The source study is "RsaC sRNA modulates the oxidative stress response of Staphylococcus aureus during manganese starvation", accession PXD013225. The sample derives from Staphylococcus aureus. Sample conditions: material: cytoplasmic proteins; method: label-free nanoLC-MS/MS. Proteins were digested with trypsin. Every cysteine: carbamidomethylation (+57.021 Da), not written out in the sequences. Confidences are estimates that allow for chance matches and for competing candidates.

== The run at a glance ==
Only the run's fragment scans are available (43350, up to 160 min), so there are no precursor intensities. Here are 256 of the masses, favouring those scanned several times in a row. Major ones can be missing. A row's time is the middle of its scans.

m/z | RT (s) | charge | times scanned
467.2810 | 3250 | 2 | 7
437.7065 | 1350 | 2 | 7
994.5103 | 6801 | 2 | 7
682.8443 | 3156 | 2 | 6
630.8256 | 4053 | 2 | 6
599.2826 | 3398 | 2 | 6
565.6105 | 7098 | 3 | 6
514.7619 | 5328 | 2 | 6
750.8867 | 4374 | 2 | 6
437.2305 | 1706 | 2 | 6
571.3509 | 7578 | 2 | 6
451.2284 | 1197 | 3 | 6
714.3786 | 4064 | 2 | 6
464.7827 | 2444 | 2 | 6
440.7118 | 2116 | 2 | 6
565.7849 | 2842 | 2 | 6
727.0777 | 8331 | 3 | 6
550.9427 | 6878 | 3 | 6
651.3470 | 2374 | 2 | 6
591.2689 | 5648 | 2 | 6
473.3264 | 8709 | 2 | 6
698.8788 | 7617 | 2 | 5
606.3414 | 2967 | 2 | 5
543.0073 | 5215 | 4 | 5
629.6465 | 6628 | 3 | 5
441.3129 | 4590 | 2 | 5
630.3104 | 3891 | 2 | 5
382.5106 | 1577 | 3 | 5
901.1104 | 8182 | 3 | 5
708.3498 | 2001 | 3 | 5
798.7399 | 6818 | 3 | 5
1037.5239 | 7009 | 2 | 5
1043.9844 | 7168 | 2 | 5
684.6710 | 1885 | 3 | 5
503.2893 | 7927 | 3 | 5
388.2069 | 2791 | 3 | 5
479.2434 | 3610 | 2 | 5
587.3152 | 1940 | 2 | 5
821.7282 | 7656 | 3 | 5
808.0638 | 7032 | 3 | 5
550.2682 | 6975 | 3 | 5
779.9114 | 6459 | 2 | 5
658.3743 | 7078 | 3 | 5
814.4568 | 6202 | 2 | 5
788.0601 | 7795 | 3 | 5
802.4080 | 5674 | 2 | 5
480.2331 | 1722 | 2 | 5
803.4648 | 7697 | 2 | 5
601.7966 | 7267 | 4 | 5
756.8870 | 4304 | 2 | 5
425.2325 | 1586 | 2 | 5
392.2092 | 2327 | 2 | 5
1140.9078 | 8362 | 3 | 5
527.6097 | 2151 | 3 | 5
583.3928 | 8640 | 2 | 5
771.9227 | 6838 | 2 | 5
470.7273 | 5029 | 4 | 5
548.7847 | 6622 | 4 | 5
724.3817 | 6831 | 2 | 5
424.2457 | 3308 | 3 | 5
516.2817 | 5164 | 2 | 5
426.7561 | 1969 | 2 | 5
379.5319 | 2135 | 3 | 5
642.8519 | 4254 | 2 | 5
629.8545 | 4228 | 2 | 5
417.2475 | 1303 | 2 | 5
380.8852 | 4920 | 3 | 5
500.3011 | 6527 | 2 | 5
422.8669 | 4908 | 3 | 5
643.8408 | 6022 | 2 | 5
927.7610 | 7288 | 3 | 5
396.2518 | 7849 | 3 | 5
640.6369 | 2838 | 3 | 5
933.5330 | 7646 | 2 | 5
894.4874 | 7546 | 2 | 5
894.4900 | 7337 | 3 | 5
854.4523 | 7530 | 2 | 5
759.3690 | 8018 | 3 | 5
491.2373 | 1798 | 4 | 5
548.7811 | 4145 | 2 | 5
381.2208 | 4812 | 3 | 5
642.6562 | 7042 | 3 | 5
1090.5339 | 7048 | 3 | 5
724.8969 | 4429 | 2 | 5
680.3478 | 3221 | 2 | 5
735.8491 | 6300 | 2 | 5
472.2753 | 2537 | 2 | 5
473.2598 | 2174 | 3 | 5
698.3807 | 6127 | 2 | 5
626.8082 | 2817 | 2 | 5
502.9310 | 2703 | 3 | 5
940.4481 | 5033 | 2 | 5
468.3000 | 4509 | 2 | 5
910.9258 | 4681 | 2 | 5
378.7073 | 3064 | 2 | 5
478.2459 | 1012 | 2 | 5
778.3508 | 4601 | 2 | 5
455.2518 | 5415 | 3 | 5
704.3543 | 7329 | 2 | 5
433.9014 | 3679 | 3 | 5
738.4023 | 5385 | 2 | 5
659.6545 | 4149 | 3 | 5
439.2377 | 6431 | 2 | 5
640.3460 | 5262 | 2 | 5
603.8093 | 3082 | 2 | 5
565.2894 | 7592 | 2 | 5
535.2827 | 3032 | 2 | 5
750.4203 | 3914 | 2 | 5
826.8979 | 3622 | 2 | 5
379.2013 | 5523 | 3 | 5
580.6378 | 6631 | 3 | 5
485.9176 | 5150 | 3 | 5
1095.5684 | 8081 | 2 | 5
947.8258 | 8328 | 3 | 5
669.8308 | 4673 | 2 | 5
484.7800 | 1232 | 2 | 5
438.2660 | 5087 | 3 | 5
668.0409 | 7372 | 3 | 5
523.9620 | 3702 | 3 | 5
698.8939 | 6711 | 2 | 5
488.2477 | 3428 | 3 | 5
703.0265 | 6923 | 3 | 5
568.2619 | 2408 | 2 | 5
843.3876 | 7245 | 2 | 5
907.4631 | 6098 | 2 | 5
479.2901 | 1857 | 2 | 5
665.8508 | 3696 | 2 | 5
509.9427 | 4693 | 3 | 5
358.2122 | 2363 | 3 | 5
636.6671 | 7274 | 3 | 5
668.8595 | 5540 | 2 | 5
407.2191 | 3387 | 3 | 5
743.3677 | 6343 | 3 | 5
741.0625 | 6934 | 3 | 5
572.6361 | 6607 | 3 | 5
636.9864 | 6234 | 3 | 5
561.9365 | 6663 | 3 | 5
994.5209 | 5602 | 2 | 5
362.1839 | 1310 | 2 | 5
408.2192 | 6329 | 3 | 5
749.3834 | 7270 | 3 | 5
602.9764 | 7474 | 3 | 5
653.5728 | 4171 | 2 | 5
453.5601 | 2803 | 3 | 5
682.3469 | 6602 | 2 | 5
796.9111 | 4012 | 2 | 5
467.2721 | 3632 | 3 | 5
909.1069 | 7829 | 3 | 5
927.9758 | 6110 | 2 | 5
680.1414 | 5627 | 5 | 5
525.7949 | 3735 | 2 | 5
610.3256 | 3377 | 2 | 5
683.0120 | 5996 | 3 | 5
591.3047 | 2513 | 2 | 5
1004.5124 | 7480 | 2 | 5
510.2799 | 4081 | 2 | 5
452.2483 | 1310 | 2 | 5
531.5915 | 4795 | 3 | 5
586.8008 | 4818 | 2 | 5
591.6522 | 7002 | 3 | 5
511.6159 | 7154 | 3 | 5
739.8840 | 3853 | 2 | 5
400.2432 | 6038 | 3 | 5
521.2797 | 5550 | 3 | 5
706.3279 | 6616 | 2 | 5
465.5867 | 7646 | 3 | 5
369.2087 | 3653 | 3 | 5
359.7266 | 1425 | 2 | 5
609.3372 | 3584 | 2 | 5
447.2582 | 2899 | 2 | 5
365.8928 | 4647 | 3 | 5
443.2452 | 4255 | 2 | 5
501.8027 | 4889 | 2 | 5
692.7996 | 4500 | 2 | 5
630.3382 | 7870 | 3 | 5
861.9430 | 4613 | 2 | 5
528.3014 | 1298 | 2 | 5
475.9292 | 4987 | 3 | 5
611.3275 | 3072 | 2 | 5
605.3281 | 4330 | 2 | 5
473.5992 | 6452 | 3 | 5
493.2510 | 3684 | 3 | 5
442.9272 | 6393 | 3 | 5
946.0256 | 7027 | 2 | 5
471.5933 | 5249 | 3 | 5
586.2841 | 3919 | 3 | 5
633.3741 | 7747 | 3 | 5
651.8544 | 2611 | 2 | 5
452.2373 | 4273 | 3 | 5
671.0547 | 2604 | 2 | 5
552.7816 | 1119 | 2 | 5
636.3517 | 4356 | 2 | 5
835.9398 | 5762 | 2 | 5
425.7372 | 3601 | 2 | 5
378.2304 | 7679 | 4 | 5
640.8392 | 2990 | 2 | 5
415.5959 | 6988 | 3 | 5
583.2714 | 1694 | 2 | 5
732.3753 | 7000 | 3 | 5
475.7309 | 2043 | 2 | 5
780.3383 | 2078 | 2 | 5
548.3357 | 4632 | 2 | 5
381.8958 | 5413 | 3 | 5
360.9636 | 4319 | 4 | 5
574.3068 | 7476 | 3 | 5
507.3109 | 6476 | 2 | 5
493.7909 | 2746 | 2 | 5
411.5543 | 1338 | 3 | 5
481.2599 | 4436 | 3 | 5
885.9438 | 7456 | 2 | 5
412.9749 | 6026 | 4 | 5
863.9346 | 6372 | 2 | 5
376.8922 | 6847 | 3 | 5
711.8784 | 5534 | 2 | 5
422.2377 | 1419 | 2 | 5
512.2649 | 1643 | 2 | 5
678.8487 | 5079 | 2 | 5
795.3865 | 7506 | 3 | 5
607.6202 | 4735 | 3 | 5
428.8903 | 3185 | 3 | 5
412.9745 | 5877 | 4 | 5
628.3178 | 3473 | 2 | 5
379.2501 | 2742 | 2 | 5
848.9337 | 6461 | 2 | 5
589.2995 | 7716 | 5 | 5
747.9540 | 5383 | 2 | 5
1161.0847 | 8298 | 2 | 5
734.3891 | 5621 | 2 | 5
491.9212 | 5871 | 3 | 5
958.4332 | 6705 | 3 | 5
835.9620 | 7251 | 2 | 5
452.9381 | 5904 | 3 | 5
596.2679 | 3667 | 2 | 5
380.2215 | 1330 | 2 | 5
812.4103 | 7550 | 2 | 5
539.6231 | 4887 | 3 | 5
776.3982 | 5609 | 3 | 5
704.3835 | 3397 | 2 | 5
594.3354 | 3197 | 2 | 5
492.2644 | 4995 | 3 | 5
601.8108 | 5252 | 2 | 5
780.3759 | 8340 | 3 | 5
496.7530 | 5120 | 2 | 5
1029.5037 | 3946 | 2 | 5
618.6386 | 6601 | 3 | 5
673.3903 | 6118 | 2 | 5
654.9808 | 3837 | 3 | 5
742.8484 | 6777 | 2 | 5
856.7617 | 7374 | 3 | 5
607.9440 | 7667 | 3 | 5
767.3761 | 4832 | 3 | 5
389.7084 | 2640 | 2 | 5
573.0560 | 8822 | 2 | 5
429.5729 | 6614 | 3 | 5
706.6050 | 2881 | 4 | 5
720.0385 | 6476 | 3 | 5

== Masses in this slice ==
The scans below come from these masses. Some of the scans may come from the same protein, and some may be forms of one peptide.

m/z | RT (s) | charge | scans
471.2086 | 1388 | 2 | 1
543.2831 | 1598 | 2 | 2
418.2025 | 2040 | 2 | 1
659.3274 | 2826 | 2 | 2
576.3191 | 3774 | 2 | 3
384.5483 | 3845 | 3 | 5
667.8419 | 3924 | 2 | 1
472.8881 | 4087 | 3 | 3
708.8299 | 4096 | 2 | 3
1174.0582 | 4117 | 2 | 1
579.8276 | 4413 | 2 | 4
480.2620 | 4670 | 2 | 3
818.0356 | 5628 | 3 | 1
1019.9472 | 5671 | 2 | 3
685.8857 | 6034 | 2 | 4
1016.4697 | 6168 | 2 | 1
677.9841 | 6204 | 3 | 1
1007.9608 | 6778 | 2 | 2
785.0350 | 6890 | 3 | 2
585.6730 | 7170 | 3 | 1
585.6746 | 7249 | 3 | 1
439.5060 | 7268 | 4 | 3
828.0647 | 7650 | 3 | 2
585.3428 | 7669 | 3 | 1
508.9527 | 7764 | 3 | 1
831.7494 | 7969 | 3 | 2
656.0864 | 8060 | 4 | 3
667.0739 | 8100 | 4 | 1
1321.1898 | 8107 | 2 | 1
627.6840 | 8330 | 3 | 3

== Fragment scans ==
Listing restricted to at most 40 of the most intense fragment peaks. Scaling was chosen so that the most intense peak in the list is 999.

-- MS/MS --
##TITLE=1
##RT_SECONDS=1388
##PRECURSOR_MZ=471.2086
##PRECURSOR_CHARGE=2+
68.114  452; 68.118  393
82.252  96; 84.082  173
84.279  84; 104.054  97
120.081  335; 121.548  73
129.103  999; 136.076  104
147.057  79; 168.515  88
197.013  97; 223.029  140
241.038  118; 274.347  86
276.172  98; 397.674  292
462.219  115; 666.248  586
Proposed peptide: FKCNCGR
ID confidence: 90%
Source protein: Glucokinase (GO941_07510, A0A6B0CAW9)
Annotation:
84.08  K-NH3 immonium
120.08  F immonium
276.17  b2
397.67  y6²⁺
666.25  y5

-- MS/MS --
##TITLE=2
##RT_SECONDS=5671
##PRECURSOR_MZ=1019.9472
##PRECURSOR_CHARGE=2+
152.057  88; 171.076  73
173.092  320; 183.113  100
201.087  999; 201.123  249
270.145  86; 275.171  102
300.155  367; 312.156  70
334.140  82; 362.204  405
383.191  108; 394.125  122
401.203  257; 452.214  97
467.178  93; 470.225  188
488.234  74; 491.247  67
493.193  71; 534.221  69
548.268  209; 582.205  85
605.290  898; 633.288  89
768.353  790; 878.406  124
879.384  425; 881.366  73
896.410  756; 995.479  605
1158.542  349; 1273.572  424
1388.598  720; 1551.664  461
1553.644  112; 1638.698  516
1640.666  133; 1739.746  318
Proposed peptide: AEVTSYDDYVQYGGESGAK
ID confidence: 99%
Source protein: Ribosome-binding ATPase YchF (ychF, A0A380EEK2)
Annotation:
173.09  a2
201.09  b2
201.12  y2-NH3
275.17  y3
300.16  b3
362.20  y4
383.19  b4-H2O
394.13  int YDD
401.20  b4
467.18  int TSYD
470.23  b5-H2O
488.23  b5
491.25  y5
493.19  int DDYV
548.27  y6
605.29  y7
633.29  b6-H2O
768.35  y8
878.41  y9-H2O
879.38  y9-NH3
896.41  y9
995.48  y10
1158.54  y11
1273.57  y12
1388.60  y13
1551.66  y14
1638.70  y15
1739.75  y16

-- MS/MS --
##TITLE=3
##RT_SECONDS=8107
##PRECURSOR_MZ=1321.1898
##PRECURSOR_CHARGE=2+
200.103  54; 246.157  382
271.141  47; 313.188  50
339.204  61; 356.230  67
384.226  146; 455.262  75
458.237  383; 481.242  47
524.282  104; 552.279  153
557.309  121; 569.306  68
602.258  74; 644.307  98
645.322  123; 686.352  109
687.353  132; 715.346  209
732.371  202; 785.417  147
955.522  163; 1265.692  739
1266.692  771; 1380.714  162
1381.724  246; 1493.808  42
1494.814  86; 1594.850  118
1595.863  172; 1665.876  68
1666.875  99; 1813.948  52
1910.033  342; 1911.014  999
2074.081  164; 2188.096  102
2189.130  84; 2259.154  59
Proposed peptide: AGALAANYPFATIDPNVGIVEVPDAR
ID confidence: 99%
Source protein: Ribosome-binding ATPase YchF (ychF, A0A380EEK2)
Annotation:
200.10  b3
246.16  y2
271.14  int NVG
313.19  b4
356.23  a5
384.23  b5
455.26  b6
458.24  y4
552.28  b7-NH3
557.31  y5
569.31  b7
686.35  y6
715.35  b8-NH3
732.37  b8
785.42  y7
955.52  y9
1265.69  y12
1266.69  y12+i
1380.71  y13
1381.72  y13+i
1493.81  y14
1594.85  y15
1595.86  y15+i
1665.88  y16
1666.88  y16+i

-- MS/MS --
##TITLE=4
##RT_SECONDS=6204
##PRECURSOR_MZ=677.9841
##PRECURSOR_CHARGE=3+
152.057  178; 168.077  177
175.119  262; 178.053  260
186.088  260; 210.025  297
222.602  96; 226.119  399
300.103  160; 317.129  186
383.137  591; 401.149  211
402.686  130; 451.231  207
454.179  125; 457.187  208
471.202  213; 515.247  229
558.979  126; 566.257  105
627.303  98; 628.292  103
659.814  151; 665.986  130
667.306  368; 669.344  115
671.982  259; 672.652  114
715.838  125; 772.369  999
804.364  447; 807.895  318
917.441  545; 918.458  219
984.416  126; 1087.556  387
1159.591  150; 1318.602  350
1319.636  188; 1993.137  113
Proposed peptide: QGMTAPQCAGIIHTDFER
ID confidence: 99%
Source protein: Ribosome-binding ATPase YchF (ychF, A0A380EEK2)
Annotation:
168.08  b2-H2O
175.12  y1
186.09  b2
226.12  y3²⁺
300.10  b3-NH3
317.13  b3
401.15  b4-NH3
402.69  y6²⁺
451.23  y3
457.19  int APQC
471.20  b5-H2O
566.26  y4
659.81  y11²⁺
667.31  y5
671.98  precursor-H2O³⁺
772.37  y13²⁺
804.36  y6
807.90  y14²⁺
917.44  y7
1087.56  y9

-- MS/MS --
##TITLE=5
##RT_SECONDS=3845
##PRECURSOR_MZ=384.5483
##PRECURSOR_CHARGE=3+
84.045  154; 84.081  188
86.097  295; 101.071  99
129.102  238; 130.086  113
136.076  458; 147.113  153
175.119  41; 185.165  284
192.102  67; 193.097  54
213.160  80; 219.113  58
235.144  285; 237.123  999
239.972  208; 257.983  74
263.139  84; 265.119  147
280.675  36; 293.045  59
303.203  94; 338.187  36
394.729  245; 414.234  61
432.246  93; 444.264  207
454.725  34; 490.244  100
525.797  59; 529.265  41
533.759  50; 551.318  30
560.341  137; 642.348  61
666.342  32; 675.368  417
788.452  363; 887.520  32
Proposed peptide: TYVLDKEGVK
ID confidence: 99%
Source protein: Glucokinase (GO941_07510, A0A6B0CAW9)
Annotation:
84.05  E-H2O immonium
84.08  K-NH3 immonium
86.10  L/I immonium
129.10  y1-H2O
130.09  y1-NH3
136.08  Y immonium
147.11  y1
185.17  int VL-CO
213.16  int VL
235.14  int YV-CO
237.12  a2
263.14  int YV
265.12  b2
280.68  y5²⁺
303.20  y3
338.19  y6²⁺
394.73  y7²⁺
414.23  y4-H2O
432.25  y4
444.26  y8²⁺
525.80  y9²⁺
560.34  y5
675.37  y6
788.45  y7
887.52  y8

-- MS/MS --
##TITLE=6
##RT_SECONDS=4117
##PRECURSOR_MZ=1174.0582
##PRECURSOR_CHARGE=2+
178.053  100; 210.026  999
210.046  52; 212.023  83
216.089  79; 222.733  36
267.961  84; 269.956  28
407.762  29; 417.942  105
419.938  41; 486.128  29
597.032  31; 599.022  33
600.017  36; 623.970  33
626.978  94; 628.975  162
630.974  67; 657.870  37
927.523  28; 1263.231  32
Proposed peptide: no peptide assigned

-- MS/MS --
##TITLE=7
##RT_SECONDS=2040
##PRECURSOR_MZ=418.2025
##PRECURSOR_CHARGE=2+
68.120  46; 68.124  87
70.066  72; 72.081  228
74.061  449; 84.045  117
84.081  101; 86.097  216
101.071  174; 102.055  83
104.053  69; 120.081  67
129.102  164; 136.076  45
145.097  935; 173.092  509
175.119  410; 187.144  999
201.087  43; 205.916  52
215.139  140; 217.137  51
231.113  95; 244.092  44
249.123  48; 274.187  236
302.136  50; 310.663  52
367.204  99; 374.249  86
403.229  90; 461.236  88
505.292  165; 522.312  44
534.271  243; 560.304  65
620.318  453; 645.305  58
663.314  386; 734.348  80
Proposed peptide: TAEMEVR
ID confidence: 99%
Source protein: Ribosome-binding ATPase YchF (ychF, A0A380EEK2)
Annotation:
72.08  V immonium
74.06  a1
84.05  E-H2O immonium
102.06  E immonium
104.05  M immonium
145.10  a2
173.09  b2
175.12  y1
201.09  int AE
274.19  y2
302.14  b3
403.23  y3
534.27  y4
645.31  y5-H2O
663.31  y5
734.35  y6

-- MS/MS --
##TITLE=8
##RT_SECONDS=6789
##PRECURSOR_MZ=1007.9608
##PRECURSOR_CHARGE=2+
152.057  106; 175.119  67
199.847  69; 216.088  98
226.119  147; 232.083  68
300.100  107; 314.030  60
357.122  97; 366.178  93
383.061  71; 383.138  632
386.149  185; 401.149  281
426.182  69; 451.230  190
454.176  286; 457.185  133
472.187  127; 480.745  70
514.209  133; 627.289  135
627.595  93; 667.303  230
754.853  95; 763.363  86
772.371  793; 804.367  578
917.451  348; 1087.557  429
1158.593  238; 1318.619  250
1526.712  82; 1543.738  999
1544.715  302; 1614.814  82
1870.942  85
Compared with scan 4, the neutral mass is about 17.02 Da lighter. Recurring here: scan 4's y1, y3, y5, y6, y7, y9 and y13²⁺. Shifted by that mass: scan 4's b3 to 300.10.
Proposed peptide: (-17.03)-QGMTAPQCAGIIHTDFER
ID confidence: 99%
Source protein: Ribosome-binding ATPase YchF (ychF, A0A380EEK2)
Annotation:
175.12  y1
226.12  int PQ
300.10  b3
383.14  b4-H2O
386.15  int PQC
401.15  b4
451.23  y3
454.18  b5-H2O
457.19  int APQC
472.19  b5
514.21  int PQCAG
627.29  int PQCAGI
667.30  y5
763.36  y13-H2O²⁺
772.37  y13²⁺
804.37  y6
917.45  y7
1087.56  y9
1158.59  y10
1318.62  y11
1526.71  y13-NH3
1543.74  y13

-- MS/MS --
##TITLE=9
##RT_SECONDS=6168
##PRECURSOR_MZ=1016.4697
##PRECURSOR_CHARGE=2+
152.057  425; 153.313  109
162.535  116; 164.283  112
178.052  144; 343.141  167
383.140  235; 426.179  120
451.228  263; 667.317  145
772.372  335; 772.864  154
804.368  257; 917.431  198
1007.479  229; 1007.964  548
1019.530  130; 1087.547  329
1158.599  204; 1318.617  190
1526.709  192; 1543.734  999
Same neutral mass as scan 4, at another charge. The peaks in common include scan 4's y3, y5, y6, y7, y9 and y13²⁺.
Proposed peptide: QGMTAPQCAGIIHTDFER
ID confidence: 90%
Source protein: Ribosome-binding ATPase YchF (ychF, A0A380EEK2)
Annotation:
451.23  y3
667.32  y5
772.37  y13²⁺
804.37  y6
917.43  y7
1007.48  precursor-H2O²⁺
1007.96  precursor-NH3²⁺
1087.55  y9
1158.60  y10
1318.62  y11
1526.71  y13-NH3
1543.73  y13

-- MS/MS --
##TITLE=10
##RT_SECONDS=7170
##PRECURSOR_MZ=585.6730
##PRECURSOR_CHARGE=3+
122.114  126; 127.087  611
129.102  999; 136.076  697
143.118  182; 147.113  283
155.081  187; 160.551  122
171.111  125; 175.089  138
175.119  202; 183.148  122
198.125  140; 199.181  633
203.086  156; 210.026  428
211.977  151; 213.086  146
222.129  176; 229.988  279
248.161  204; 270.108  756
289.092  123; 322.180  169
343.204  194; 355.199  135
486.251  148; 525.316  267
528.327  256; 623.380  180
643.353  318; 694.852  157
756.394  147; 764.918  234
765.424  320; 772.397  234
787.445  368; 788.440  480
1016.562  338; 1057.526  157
Proposed peptide: ILTTIKEALEN(+0.98)GKPAR
ID confidence: 90%
Source protein: Ribosome-binding ATPase YchF (ychF, A0A380EEK2)
Annotation:
175.12  y1
199.18  a2
322.18  y6²⁺
528.33  y5
643.35  y6
764.92  y14²⁺
765.42  y14²⁺+i
772.40  y7

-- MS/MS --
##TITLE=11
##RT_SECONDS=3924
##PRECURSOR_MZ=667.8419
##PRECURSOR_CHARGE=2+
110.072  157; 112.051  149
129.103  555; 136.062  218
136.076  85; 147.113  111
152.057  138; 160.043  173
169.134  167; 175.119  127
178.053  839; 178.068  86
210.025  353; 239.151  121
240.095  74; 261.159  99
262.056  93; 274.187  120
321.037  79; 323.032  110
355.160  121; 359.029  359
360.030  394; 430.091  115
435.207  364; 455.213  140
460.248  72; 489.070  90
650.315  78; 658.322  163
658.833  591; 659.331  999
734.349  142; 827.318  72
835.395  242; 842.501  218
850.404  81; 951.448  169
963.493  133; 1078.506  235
Relative to scan 7, the neutral mass is about 499.28 Da heavier. Shared peaks include that scan's y1, y2 and y6.
Proposed peptide: QKDKTAEMEVR
ID confidence: 99%
Source protein: Ribosome-binding ATPase YchF (ychF, A0A380EEK2)
Annotation:
175.12  y1
239.15  b2-H2O
274.19  y2
355.16  b3-NH3
658.83  precursor-H2O²⁺
659.33  precursor-NH3²⁺
734.35  y6
835.40  y7
963.49  y8

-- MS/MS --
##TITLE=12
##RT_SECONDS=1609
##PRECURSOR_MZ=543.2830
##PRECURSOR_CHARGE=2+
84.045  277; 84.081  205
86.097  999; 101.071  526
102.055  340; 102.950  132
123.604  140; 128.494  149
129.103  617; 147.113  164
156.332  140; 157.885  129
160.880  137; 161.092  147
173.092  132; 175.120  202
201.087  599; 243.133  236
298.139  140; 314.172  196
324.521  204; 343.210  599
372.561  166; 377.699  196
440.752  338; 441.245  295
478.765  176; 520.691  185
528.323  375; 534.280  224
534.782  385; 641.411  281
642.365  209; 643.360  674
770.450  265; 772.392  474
Compared with scan 10, the neutral mass is about 669.45 Da lighter. The peaks in common include that scan's y1, y5, y6 and y7.
Proposed peptide: EALEN(+0.98)GKPAR
ID confidence: 99%
Source protein: Ribosome-binding ATPase YchF (ychF, A0A380EEK2)
Annotation:
84.05  E-H2O immonium
84.08  K-NH3 immonium
86.10  L/I immonium
102.06  a1
173.09  a2
175.12  y1
201.09  b2
243.13  int LE
314.17  b3
343.21  y3
377.70  y7-H2O²⁺
478.77  y9²⁺
528.32  y5
534.28  precursor-H2O²⁺
643.36  y6
772.39  y7

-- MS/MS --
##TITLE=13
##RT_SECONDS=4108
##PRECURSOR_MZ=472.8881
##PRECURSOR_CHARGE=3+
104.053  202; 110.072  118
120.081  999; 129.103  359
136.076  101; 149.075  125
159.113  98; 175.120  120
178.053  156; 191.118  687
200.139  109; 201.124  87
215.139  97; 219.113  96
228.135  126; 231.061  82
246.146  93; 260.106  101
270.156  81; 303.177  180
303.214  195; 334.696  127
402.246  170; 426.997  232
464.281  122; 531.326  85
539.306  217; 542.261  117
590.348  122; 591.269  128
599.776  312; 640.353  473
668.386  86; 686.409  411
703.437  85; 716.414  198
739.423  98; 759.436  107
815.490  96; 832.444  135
Proposed peptide: AFDDDNVTHVAGR
ID confidence: 99%
Source protein: Ribosome-binding ATPase YchF (ychF, A0A380EEK2)
Annotation:
110.07  H immonium
120.08  F immonium
175.12  y1
191.12  a2
201.12  int VT
219.11  b2
228.14  int VAG
231.06  int DD
270.16  y5²⁺
303.18  y3
402.25  y4
539.31  y5
542.26  y10²⁺
591.27  y11-NH3²⁺
599.78  y11²⁺
640.35  y6
739.42  y7

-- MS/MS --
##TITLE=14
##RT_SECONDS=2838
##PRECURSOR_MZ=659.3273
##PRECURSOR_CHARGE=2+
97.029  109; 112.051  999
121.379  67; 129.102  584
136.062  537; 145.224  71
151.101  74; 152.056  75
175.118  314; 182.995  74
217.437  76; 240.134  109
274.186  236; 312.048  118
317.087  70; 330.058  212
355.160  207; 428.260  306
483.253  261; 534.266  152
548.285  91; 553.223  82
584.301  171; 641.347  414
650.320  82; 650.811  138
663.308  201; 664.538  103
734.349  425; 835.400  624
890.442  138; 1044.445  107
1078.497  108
Relative to scan 11, the neutral mass is about 17.03 Da lighter. Recurring here: that scan's y1, y2, y6 and y7.
Proposed peptide: (-17.03)-QKDKTAEMEVR
ID confidence: 99%
Source protein: Ribosome-binding ATPase YchF (ychF, A0A380EEK2)
Annotation:
175.12  y1
240.13  b2
274.19  y2
355.16  b3
483.25  b4
534.27  y4
584.30  b5
650.32  precursor-H2O²⁺
650.81  precursor-NH3²⁺
663.31  y5
734.35  y6
835.40  y7

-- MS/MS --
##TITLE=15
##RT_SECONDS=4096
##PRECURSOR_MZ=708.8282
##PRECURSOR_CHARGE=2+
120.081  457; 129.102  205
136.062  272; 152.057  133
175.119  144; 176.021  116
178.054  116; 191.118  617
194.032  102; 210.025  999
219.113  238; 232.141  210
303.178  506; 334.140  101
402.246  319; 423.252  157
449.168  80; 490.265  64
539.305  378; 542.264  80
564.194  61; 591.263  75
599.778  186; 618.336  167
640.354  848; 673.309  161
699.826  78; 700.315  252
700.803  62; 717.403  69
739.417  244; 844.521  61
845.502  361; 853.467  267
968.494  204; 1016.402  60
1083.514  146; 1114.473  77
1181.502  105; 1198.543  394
The same neutral mass as scan 13, at another charge and at about the same time. Recurring here: scan 13's y1, y3, y4, y5, y6, y7, y10²⁺ and y11²⁺.
Proposed peptide: AFDDDNVTHVAGR
ID confidence: 99%
Source protein: Ribosome-binding ATPase YchF (ychF, A0A380EEK2)
Annotation:
120.08  F immonium
175.12  y1
191.12  a2
219.11  b2
232.14  y2
303.18  y3
334.14  b3
402.25  y4
449.17  b4
539.31  y5
542.26  y10²⁺
564.19  b5
591.26  y11-NH3²⁺
599.78  y11²⁺
640.35  y6
673.31  y12²⁺
699.83  precursor-H2O²⁺
700.32  precursor-NH3²⁺
739.42  y7
853.47  y8
968.49  y9
1083.51  y10
1114.47  b10
1198.54  y11

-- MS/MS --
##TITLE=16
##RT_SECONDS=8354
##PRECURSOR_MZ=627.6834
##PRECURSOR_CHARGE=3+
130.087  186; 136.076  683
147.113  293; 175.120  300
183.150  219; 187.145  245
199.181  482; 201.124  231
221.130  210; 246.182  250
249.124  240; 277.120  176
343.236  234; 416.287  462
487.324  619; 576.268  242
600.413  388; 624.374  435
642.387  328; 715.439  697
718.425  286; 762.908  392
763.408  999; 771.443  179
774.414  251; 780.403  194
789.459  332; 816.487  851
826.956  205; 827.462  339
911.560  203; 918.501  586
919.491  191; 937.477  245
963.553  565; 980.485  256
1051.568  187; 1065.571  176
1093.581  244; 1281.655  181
Proposed peptide: KTLPTTFEFTDIAGIVK
ID confidence: 85%
Close rivals: KTIPTTFEFTDIAGIVK, probability 15%
Source protein: Ribosome-binding ATPase YchF (ychF, A0A380EEK2)
Annotation for the first candidate:
130.09  y1-NH3
147.11  y1
221.13  int TF-CO
246.18  y2
249.12  int TF
277.12  int FE
343.24  b3
416.29  y4
487.32  y5
576.27  int PTTFE
600.41  y6
624.37  b6-H2O
642.39  b6
715.44  y7
771.44  b7-H2O
789.46  b7
816.49  y8
918.50  b8
963.55  y9
1065.57  b9
1281.66  b11

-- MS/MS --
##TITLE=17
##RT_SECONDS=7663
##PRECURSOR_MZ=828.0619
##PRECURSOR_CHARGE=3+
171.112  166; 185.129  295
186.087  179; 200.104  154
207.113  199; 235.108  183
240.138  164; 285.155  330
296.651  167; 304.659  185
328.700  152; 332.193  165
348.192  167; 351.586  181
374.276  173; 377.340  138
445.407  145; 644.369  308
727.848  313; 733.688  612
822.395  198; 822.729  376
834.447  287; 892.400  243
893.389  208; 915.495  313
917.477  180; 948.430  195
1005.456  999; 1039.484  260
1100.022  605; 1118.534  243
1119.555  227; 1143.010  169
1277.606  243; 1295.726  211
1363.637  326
Proposed peptide: KMLYIAN(+0.98)VGEDEIGDDDNDKVK
ID confidence: 35%
Close rivals: KMLYIANVGEDEIGDDDNDKVK with an M+1 precursor, probability 25%
Source protein: Ribosome-binding ATPase YchF (ychF, A0A380EEK2), if the peptide is right
Annotation for the first candidate:
348.19  int YIA
374.28  y3
822.40  precursor-NH3³⁺
822.73  precursor-NH3³⁺+i
917.48  b8-NH3
948.43  y8
1005.46  y9
1118.53  y10

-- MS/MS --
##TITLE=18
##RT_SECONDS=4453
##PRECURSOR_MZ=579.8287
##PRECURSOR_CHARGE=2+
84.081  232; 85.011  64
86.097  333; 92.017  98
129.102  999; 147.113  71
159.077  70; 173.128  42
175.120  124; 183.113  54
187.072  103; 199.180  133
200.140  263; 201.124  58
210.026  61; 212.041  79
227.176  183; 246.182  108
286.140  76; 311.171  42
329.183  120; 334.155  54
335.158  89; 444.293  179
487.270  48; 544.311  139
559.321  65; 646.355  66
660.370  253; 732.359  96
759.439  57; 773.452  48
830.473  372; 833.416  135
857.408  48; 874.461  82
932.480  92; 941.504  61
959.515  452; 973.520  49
Proposed peptide: AKEGITDGLVR
ID confidence: 99%
Source protein: Cystathionine gamma-lyase and homocysteine gamma-lyase for reverse transsulfuration pathway (mccB, A0A0U1MFC1)
Annotation:
84.08  K-NH3 immonium
86.10  L/I immonium
159.08  int EG-CO
175.12  y1
183.11  b2-NH3
187.07  int EG
200.14  b2
286.14  int DGL
311.17  b3-H2O
329.18  b3
444.29  y4
544.31  y10²⁺
559.32  y5
660.37  y6
773.45  y7
830.47  y8
941.50  y9-H2O
959.52  y9

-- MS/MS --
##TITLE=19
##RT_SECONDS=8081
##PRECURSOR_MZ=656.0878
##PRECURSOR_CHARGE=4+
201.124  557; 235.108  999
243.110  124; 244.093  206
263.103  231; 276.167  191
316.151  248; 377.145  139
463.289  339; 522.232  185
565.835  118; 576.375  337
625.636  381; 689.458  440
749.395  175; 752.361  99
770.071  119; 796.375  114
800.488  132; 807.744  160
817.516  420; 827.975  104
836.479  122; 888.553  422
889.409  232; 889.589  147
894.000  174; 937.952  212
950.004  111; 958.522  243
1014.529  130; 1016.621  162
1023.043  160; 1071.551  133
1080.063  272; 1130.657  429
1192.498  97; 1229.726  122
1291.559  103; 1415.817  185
Proposed peptide: SIDFNEEDQKWVNQAQLLTSKK
ID confidence: 99%
Source protein: Ribosome-binding ATPase YchF (ychF, A0A380EEK2)
Annotation:
201.12  b2
235.11  int DF-CO
243.11  int NQ
244.09  int NE
263.10  int DF
316.15  b3
377.15  int DFN
463.29  y4
565.84  y10²⁺
576.38  y5
689.46  y6
800.49  y7-NH3
807.74  y20³⁺
817.52  y7
827.98  y14-NH3²⁺
836.48  y14²⁺
888.55  y8
894.00  y15²⁺
950.00  y16-NH3²⁺
958.52  y16²⁺
1014.53  y17-NH3²⁺
1016.62  y9
1023.04  y17²⁺
1071.55  y18-NH3²⁺
1080.06  y18²⁺
1130.66  y10
1229.73  y11
1415.82  y12

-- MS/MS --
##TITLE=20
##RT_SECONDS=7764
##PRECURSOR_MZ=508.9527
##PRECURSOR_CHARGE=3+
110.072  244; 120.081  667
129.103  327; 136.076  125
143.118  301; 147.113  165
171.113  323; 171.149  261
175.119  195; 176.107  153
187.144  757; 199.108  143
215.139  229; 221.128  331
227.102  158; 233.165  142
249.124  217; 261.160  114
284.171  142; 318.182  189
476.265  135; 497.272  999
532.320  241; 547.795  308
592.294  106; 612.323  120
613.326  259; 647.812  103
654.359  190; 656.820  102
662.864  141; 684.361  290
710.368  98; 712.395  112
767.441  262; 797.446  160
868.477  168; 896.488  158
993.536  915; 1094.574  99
Proposed peptide: LGIFTPELEQLHK
ID confidence: 99%
Source protein: Glucokinase (GO941_07510, A0A6B0CAW9)
Annotation:
110.07  H immonium
120.08  F immonium
129.10  y1-H2O
143.12  a2
147.11  y1
171.11  b2
199.11  int TP
221.13  int FT-CO
227.10  int PE
233.17  int IF-CO
249.12  int FT
261.16  int IF
284.17  y2
318.18  int GIF
497.27  y8²⁺
547.80  y9²⁺
612.32  y10-H2O²⁺
654.36  y5
710.37  int PELEQL
767.44  y6
896.49  y7
993.54  y8
1094.57  y9
Looks chimeric with: TLEDAEALAHAMVR, 3+, precursor 509.59. Ions: y1 175.12, b2 215.14, y4 476.27, y5 613.33, y6 684.36, y7 797.45, y8 868.48

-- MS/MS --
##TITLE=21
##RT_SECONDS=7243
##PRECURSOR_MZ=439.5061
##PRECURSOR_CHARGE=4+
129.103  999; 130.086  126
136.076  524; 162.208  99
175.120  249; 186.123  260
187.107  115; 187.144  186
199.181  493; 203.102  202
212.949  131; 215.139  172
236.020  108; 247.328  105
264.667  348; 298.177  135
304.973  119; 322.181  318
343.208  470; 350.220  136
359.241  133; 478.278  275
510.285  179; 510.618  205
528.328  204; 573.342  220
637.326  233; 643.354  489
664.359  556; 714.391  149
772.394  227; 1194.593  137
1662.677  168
The same neutral mass as scan 10, in a different charge state. Recurring here: scan 10's y1, y5, y6, y6²⁺ and y7.
Proposed peptide: ILTTIKEALEN(+0.98)GKPAR
ID confidence: 90%
Source protein: Ribosome-binding ATPase YchF (ychF, A0A380EEK2)
Annotation:
175.12  y1
199.18  a2
264.67  y5²⁺
322.18  y6²⁺
343.21  y3
510.29  y14³⁺
510.62  y14³⁺+i
528.33  y5
643.35  y6
714.39  y13²⁺
772.39  y7

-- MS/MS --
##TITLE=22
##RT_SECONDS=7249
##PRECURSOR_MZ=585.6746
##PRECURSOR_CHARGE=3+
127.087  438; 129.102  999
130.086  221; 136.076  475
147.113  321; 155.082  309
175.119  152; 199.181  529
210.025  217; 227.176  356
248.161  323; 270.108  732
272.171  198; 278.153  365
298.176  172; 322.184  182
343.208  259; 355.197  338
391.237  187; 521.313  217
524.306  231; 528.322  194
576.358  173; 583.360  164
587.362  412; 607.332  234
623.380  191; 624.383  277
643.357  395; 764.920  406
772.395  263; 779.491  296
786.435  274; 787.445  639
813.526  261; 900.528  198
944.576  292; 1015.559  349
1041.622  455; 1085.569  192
Same precursor as scan 10. Recurring here: scan 10's y1, y5, y6, y6²⁺, y7 and y14²⁺.
Proposed peptide: ILTTIKEALEN(+0.98)GKPAR
ID confidence: 99%
Source protein: Ribosome-binding ATPase YchF (ychF, A0A380EEK2)
Annotation:
175.12  y1
199.18  a2
227.18  b2
322.18  y6²⁺
343.21  y3
391.24  b7-H2O²⁺
528.32  y5
607.33  y11²⁺
643.36  y6
764.92  y14²⁺
772.40  y7
1085.57  y10

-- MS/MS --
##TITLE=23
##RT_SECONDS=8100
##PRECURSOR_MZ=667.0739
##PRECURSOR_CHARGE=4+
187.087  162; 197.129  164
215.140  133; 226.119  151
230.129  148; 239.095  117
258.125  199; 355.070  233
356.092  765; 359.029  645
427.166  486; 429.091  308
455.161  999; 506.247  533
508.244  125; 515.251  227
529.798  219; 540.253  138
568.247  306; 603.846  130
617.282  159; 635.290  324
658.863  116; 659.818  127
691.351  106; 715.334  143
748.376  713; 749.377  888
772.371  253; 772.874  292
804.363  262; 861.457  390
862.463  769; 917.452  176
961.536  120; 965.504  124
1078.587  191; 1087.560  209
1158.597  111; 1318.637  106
Relative to scan 4, the neutral mass is about 633.34 Da heavier. Shared peaks include that scan's y3²⁺, y6, y7, y9, y11²⁺ and y13²⁺.
Proposed peptide: AWTFKQGMTAPQCAGIIHTDFER
ID confidence: 90%
Source protein: Ribosome-binding ATPase YchF (ychF, A0A380EEK2)
Annotation:
226.12  y3²⁺
230.13  a2
258.13  b2
506.25  b4
515.25  y13³⁺
659.82  y11²⁺
715.33  y12-NH3²⁺
772.37  y13²⁺
772.87  y13²⁺+i
804.36  y6
917.45  y7
1087.56  y9
1158.60  y10
1318.64  y11

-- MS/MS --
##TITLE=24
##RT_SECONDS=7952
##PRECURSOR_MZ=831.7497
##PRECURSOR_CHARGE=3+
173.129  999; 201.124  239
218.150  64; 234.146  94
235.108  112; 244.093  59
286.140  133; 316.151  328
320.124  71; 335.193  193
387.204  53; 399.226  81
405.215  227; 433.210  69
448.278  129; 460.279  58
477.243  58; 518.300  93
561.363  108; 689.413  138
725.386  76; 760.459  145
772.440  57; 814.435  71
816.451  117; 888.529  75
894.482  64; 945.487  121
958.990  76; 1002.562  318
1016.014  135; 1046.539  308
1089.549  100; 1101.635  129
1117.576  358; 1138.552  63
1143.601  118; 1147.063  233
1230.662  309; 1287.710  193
Relative to scan 19, this peptide measures about 128.09 Da lighter. Recurring here: that scan's b2 and b3. Shifted by that mass: that scan's y4 to 335.19 (y3 here), y5 to 448.28 (y4 here), y6 to 561.36 (y5 here), y8 to 760.46 (y7 here), y10 to 1002.56 (y9 here).
Proposed peptide: SIDFNEEDQKWVNQAQLLTSK
ID confidence: 99%
Source protein: Ribosome-binding ATPase YchF (ychF, A0A380EEK2)
Annotation:
173.13  a2
201.12  b2
234.15  y2
244.09  int NE
316.15  b3
335.19  y3
448.28  y4
561.36  y5
760.46  y7
772.44  y13²⁺
958.99  y16²⁺
1002.56  y9
1016.01  y17²⁺
1089.55  y18²⁺
1101.64  y10
1138.55  y19-NH3²⁺
1147.06  y19²⁺
1287.71  y11

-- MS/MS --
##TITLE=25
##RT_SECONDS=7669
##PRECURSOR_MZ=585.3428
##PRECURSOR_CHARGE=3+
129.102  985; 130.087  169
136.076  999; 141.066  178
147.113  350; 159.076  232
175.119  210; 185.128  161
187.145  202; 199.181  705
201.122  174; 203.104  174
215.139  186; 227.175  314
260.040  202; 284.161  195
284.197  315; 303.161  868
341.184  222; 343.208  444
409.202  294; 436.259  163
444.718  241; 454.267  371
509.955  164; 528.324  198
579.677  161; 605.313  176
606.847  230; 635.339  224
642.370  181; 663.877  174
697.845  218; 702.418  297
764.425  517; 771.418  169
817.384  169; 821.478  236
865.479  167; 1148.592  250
Compared with scan 21, this peptide measures about 0.99 Da lighter. The peaks in common include scan 21's y1, y3 and y5. Shifted by that mass, divided by the ion's charge: scan 21's y6 to 642.37, y7 to 771.42, y14³⁺ to 509.96.
Proposed peptide: ILTTIKEALENGKPAR
ID confidence: 90%
Source protein: Ribosome-binding ATPase YchF (ychF, A0A380EEK2)
Annotation:
175.12  y1
199.18  a2
227.18  b2
343.21  y3
509.96  y14³⁺
528.32  y5
579.68  precursor-NH3³⁺
606.85  y11²⁺
642.37  y6
764.43  y14²⁺
771.42  y7

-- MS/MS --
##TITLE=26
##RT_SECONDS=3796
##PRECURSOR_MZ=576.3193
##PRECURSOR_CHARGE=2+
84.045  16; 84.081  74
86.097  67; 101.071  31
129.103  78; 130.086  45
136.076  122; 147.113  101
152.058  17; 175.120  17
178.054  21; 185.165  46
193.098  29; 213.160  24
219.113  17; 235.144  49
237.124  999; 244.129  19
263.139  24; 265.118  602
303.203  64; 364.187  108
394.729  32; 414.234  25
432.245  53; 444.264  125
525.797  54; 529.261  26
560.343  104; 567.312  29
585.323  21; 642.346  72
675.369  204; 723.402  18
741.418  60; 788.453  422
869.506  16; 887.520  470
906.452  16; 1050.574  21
Same neutral mass as scan 5, in a different charge state. Shared peaks include that scan's y4, y5, y6, y7, y7²⁺, y8, y8²⁺ and y9²⁺.
Proposed peptide: TYVLDKEGVK
ID confidence: 99%
Source protein: Glucokinase (GO941_07510, A0A6B0CAW9)
Annotation:
84.05  E-H2O immonium
84.08  K-NH3 immonium
86.10  L/I immonium
129.10  y1-H2O
130.09  y1-NH3
136.08  Y immonium
147.11  y1
185.17  int VL-CO
213.16  int VL
235.14  int YV-CO
237.12  a2
244.13  int DK
263.14  int YV
265.12  b2
303.20  y3
364.19  b3
394.73  y7²⁺
414.23  y4-H2O
432.25  y4
444.26  y8²⁺
525.80  y9²⁺
560.34  y5
567.31  precursor-H2O²⁺
675.37  y6
788.45  y7
869.51  y8-H2O
887.52  y8
906.45  b8
1050.57  y9

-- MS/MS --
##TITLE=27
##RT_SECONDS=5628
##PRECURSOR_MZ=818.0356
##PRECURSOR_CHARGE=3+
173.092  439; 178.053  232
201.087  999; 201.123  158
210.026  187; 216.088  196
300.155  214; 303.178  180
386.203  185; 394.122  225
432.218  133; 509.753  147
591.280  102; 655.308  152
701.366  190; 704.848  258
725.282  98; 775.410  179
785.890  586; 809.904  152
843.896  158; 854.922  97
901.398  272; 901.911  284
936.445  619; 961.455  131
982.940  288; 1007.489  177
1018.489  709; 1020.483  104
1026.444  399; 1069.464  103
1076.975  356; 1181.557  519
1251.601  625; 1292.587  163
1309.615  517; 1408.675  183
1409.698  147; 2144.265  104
Compared with scan 2, the neutral mass is about 413.21 Da heavier. Shared peaks include scan 2's b2 and b3. Moved by the same mass: that scan's y4 to 775.41 (y8 here), y6 to 961.46 (y10 here), y7 to 1018.49 (y11 here), y8 to 1181.56 (y12 here), y9 to 1309.62 (y13 here).
Proposed peptide: AEVTSYDDYVQYGGESGAKEAGR
ID confidence: 99%
Source protein: Ribosome-binding ATPase YchF (ychF, A0A380EEK2)
Annotation:
173.09  a2
201.09  b2
201.12  int VT
300.16  b3
303.18  y3
394.12  int YDD
432.22  y4
509.75  y11²⁺
591.28  y12²⁺
655.31  y13²⁺
704.85  y14²⁺
775.41  y8
843.90  y16²⁺
901.40  y17²⁺
961.46  y10
982.94  y18²⁺
1018.49  y11
1026.44  y19²⁺
1076.98  y20²⁺
1181.56  y12
1292.59  y13-NH3
1309.62  y13
1408.68  y14
Looks chimeric with: KAGEPFAPGANPMHGR, 2+, precursor 818.90. Ions: b4 386.20, b7 701.37, y9 936.45, y10 1007.49, y12 1251.60

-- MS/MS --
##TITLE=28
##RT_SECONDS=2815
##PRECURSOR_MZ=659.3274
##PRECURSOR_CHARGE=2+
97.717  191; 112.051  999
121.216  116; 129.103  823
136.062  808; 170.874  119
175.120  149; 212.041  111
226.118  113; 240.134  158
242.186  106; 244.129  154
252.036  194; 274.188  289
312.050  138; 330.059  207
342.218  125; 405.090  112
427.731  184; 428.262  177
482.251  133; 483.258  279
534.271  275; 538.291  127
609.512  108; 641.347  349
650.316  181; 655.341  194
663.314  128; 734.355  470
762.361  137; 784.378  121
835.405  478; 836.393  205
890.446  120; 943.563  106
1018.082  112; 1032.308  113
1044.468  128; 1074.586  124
Same precursor as scan 14 and at about the same time. The peaks in common include scan 14's b2, b4, y1, y2, y4, y5, y6 and y7.
Proposed peptide: (-17.03)-QKDKTAEMEVR
ID confidence: 99%
Source protein: Ribosome-binding ATPase YchF (ychF, A0A380EEK2)
Annotation:
175.12  y1
240.13  b2
274.19  y2
482.25  y8²⁺
483.26  b4
534.27  y4
650.32  precursor-H2O²⁺
655.34  b6
663.31  y5
734.36  y6
784.38  b7
835.41  y7
1044.47  b9

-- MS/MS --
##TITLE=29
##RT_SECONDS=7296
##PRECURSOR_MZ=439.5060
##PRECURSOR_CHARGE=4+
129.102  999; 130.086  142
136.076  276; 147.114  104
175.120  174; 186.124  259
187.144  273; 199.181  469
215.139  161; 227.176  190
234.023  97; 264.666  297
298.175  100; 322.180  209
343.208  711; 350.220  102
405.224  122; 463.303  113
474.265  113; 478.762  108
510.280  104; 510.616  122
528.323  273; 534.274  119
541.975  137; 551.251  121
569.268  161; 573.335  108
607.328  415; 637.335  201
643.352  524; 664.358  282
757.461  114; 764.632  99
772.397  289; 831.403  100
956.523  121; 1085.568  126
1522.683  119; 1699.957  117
The same precursor as scan 21. Shared peaks include that scan's y1, y3, y5, y5²⁺, y6, y6²⁺, y7 and y14³⁺.
Proposed peptide: ILTTIKEALEN(+0.98)GKPAR
ID confidence: 99%
Source protein: Ribosome-binding ATPase YchF (ychF, A0A380EEK2)
Annotation:
175.12  y1
186.12  int GK
187.14  int LT-CO
199.18  a2
215.14  int LT
227.18  b2
264.67  y5²⁺
322.18  y6²⁺
343.21  y3
405.22  y11³⁺
478.76  y9²⁺
510.28  y14³⁺
510.62  y14³⁺+i
528.32  y5
534.27  y10-H2O²⁺
607.33  y11²⁺
643.35  y6
772.40  y7
956.52  y9
1085.57  y10

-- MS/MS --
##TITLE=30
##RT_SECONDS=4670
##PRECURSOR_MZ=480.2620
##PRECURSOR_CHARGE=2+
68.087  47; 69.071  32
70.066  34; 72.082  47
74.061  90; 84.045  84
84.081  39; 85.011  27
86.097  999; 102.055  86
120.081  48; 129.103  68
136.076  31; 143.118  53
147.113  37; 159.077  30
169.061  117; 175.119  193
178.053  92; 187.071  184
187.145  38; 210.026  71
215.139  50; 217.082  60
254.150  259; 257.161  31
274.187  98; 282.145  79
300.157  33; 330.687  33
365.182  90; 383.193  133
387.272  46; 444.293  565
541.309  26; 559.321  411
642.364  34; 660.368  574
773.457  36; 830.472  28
Against scan 18, this peptide measures about 199.13 Da lighter. The peaks in common include scan 18's y1, y4, y5, y6, y7 and y8.
Proposed peptide: EGITDGLVR
ID confidence: 99%
Source protein: Cystathionine gamma-lyase and homocysteine gamma-lyase for reverse transsulfuration pathway (mccB, A0A0U1MFC1)
Annotation:
72.08  V immonium
74.06  T immonium
84.05  E-H2O immonium
86.10  L/I immonium
102.06  a1
159.08  a2
169.06  b2-H2O
175.12  y1
187.07  b2
187.15  int IT-CO
215.14  int IT
217.08  int TD
257.16  y2-NH3
274.19  y2
282.15  b3-H2O
300.16  b3
330.69  y6²⁺
383.19  b4-H2O
387.27  y3
444.29  y4
541.31  y5-H2O
559.32  y5
642.36  y6-H2O
660.37  y6
773.46  y7
830.47  y8

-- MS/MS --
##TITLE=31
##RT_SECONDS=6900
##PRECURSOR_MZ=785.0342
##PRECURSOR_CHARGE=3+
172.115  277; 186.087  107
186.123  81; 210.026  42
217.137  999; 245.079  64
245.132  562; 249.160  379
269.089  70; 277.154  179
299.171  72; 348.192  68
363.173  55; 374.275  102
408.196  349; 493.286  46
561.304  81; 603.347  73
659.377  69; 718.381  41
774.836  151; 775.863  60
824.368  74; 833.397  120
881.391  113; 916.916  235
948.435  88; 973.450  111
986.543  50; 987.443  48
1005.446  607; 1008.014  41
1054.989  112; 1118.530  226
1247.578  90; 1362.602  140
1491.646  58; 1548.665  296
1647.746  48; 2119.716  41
Proposed peptide: MLYIANVGEDEIGDDDNDKVK
ID confidence: 99%
Source protein: Ribosome-binding ATPase YchF (ychF, A0A380EEK2)
Annotation:
186.09  int AN
217.14  a2
245.08  int ED
245.13  b2
249.16  int LY-CO
277.15  int LY
299.17  int IAN
348.19  int YIA
374.28  y3
408.20  b3
603.35  y5
718.38  y6
774.84  y14²⁺
824.37  y15²⁺
833.40  y7
881.39  y16²⁺
916.92  y17²⁺
948.44  y8
973.45  y18²⁺
987.44  y9-H2O
1005.45  y9
1054.99  y19²⁺
1118.53  y10
1247.58  y11
1362.60  y12
1491.65  y13
1548.67  y14
1647.75  y15

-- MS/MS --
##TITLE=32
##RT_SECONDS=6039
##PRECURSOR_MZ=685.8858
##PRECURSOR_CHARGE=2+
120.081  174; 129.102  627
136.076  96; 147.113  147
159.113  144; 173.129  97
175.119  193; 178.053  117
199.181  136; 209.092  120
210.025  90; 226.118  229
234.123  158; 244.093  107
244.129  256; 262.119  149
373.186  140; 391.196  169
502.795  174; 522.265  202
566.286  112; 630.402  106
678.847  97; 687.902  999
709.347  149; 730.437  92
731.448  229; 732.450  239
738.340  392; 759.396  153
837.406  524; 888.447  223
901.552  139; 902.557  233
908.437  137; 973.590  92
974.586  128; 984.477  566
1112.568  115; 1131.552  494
Proposed peptide: LGNDAGITGAAGLIK
ID confidence: 60%
Source protein: Glucokinase (GO941_07510, A0A6B0CAW9), if the peptide is right
Annotation:
129.10  y1-H2O
147.11  y1
730.44  y8

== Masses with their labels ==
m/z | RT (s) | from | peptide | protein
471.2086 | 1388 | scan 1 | FKCNCGR | Glucokinase (A0A6B0CAW9)
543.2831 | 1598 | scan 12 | EALEN(+0.98)GKPAR | ychF
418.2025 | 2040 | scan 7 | TAEMEVR | ychF
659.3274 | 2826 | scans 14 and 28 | (-17.03)-QKDKTAEMEVR | ychF
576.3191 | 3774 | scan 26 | TYVLDKEGVK | Glucokinase (A0A6B0CAW9)
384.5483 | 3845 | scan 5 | TYVLDKEGVK | Glucokinase (A0A6B0CAW9)
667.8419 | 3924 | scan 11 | QKDKTAEMEVR | ychF
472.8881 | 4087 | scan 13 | AFDDDNVTHVAGR | ychF
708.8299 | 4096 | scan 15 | AFDDDNVTHVAGR | ychF
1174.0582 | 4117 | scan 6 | unassigned | -
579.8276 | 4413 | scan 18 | AKEGITDGLVR | mccB
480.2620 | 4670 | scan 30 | EGITDGLVR | mccB
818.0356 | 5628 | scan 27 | AEVTSYDDYVQYGGESGAKEAGR | ychF
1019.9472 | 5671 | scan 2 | AEVTSYDDYVQYGGESGAK | ychF
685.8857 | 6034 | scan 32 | LGNDAGITGAAGLIK (uncertain) | Glucokinase (A0A6B0CAW9), if the peptide is right
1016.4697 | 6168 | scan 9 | QGMTAPQCAGIIHTDFER | ychF
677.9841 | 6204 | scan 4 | QGMTAPQCAGIIHTDFER | ychF
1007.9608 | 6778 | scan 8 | (-17.03)-QGMTAPQCAGIIHTDFER | ychF
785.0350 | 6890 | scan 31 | MLYIANVGEDEIGDDDNDKVK | ychF
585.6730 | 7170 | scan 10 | ILTTIKEALEN(+0.98)GKPAR | ychF
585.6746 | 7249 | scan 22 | ILTTIKEALEN(+0.98)GKPAR | ychF
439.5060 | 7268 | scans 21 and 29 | ILTTIKEALEN(+0.98)GKPAR | ychF
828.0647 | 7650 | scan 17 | KMLYIAN(+0.98)VGEDEIGDDDNDKVK (only a guess) | ychF, if the peptide is right
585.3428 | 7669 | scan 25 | ILTTIKEALENGKPAR | ychF
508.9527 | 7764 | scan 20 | LGIFTPELEQLHK | Glucokinase (A0A6B0CAW9)
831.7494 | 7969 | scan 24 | SIDFNEEDQKWVNQAQLLTSK | ychF
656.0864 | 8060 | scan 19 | SIDFNEEDQKWVNQAQLLTSKK | ychF
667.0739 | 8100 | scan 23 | AWTFKQGMTAPQCAGIIHTDFER | ychF
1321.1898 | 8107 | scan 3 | AGALAANYPFATIDPNVGIVEVPDAR | ychF
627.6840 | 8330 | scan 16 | KTLPTTFEFTDIAGIVK | ychF

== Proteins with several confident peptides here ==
- Scans 1, 5, 20 and 26: 3 peptides of Glucokinase (GO941_07510, A0A6B0CAW9). These scans cover residues 17-29, 176-182 and 319-328 of its 328 residues. Scan 32 may belong here too.
- Scans 2, 3, 4, 7, 8, 9, 10, 11, 12, 13, 14, 15, 16, 19, 21, 22, 23, 24, 25, 27, 28, 29 and 31: 14 peptides of Ribosome-binding ATPase YchF (ychF, A0A380EEK2). These scans cover residues 25-50, 62-78, 106-118, 153-222, 294-316 and 321-343 of its 367 residues. Scan 17 may belong here too.
- Scans 18 and 30: 2 peptides of Cystathionine gamma-lyase and homocysteine gamma-lyase for reverse transsulfuration pathway (mccB, A0A0U1MFC1). These scans cover residues 348-358 of its 380 residues.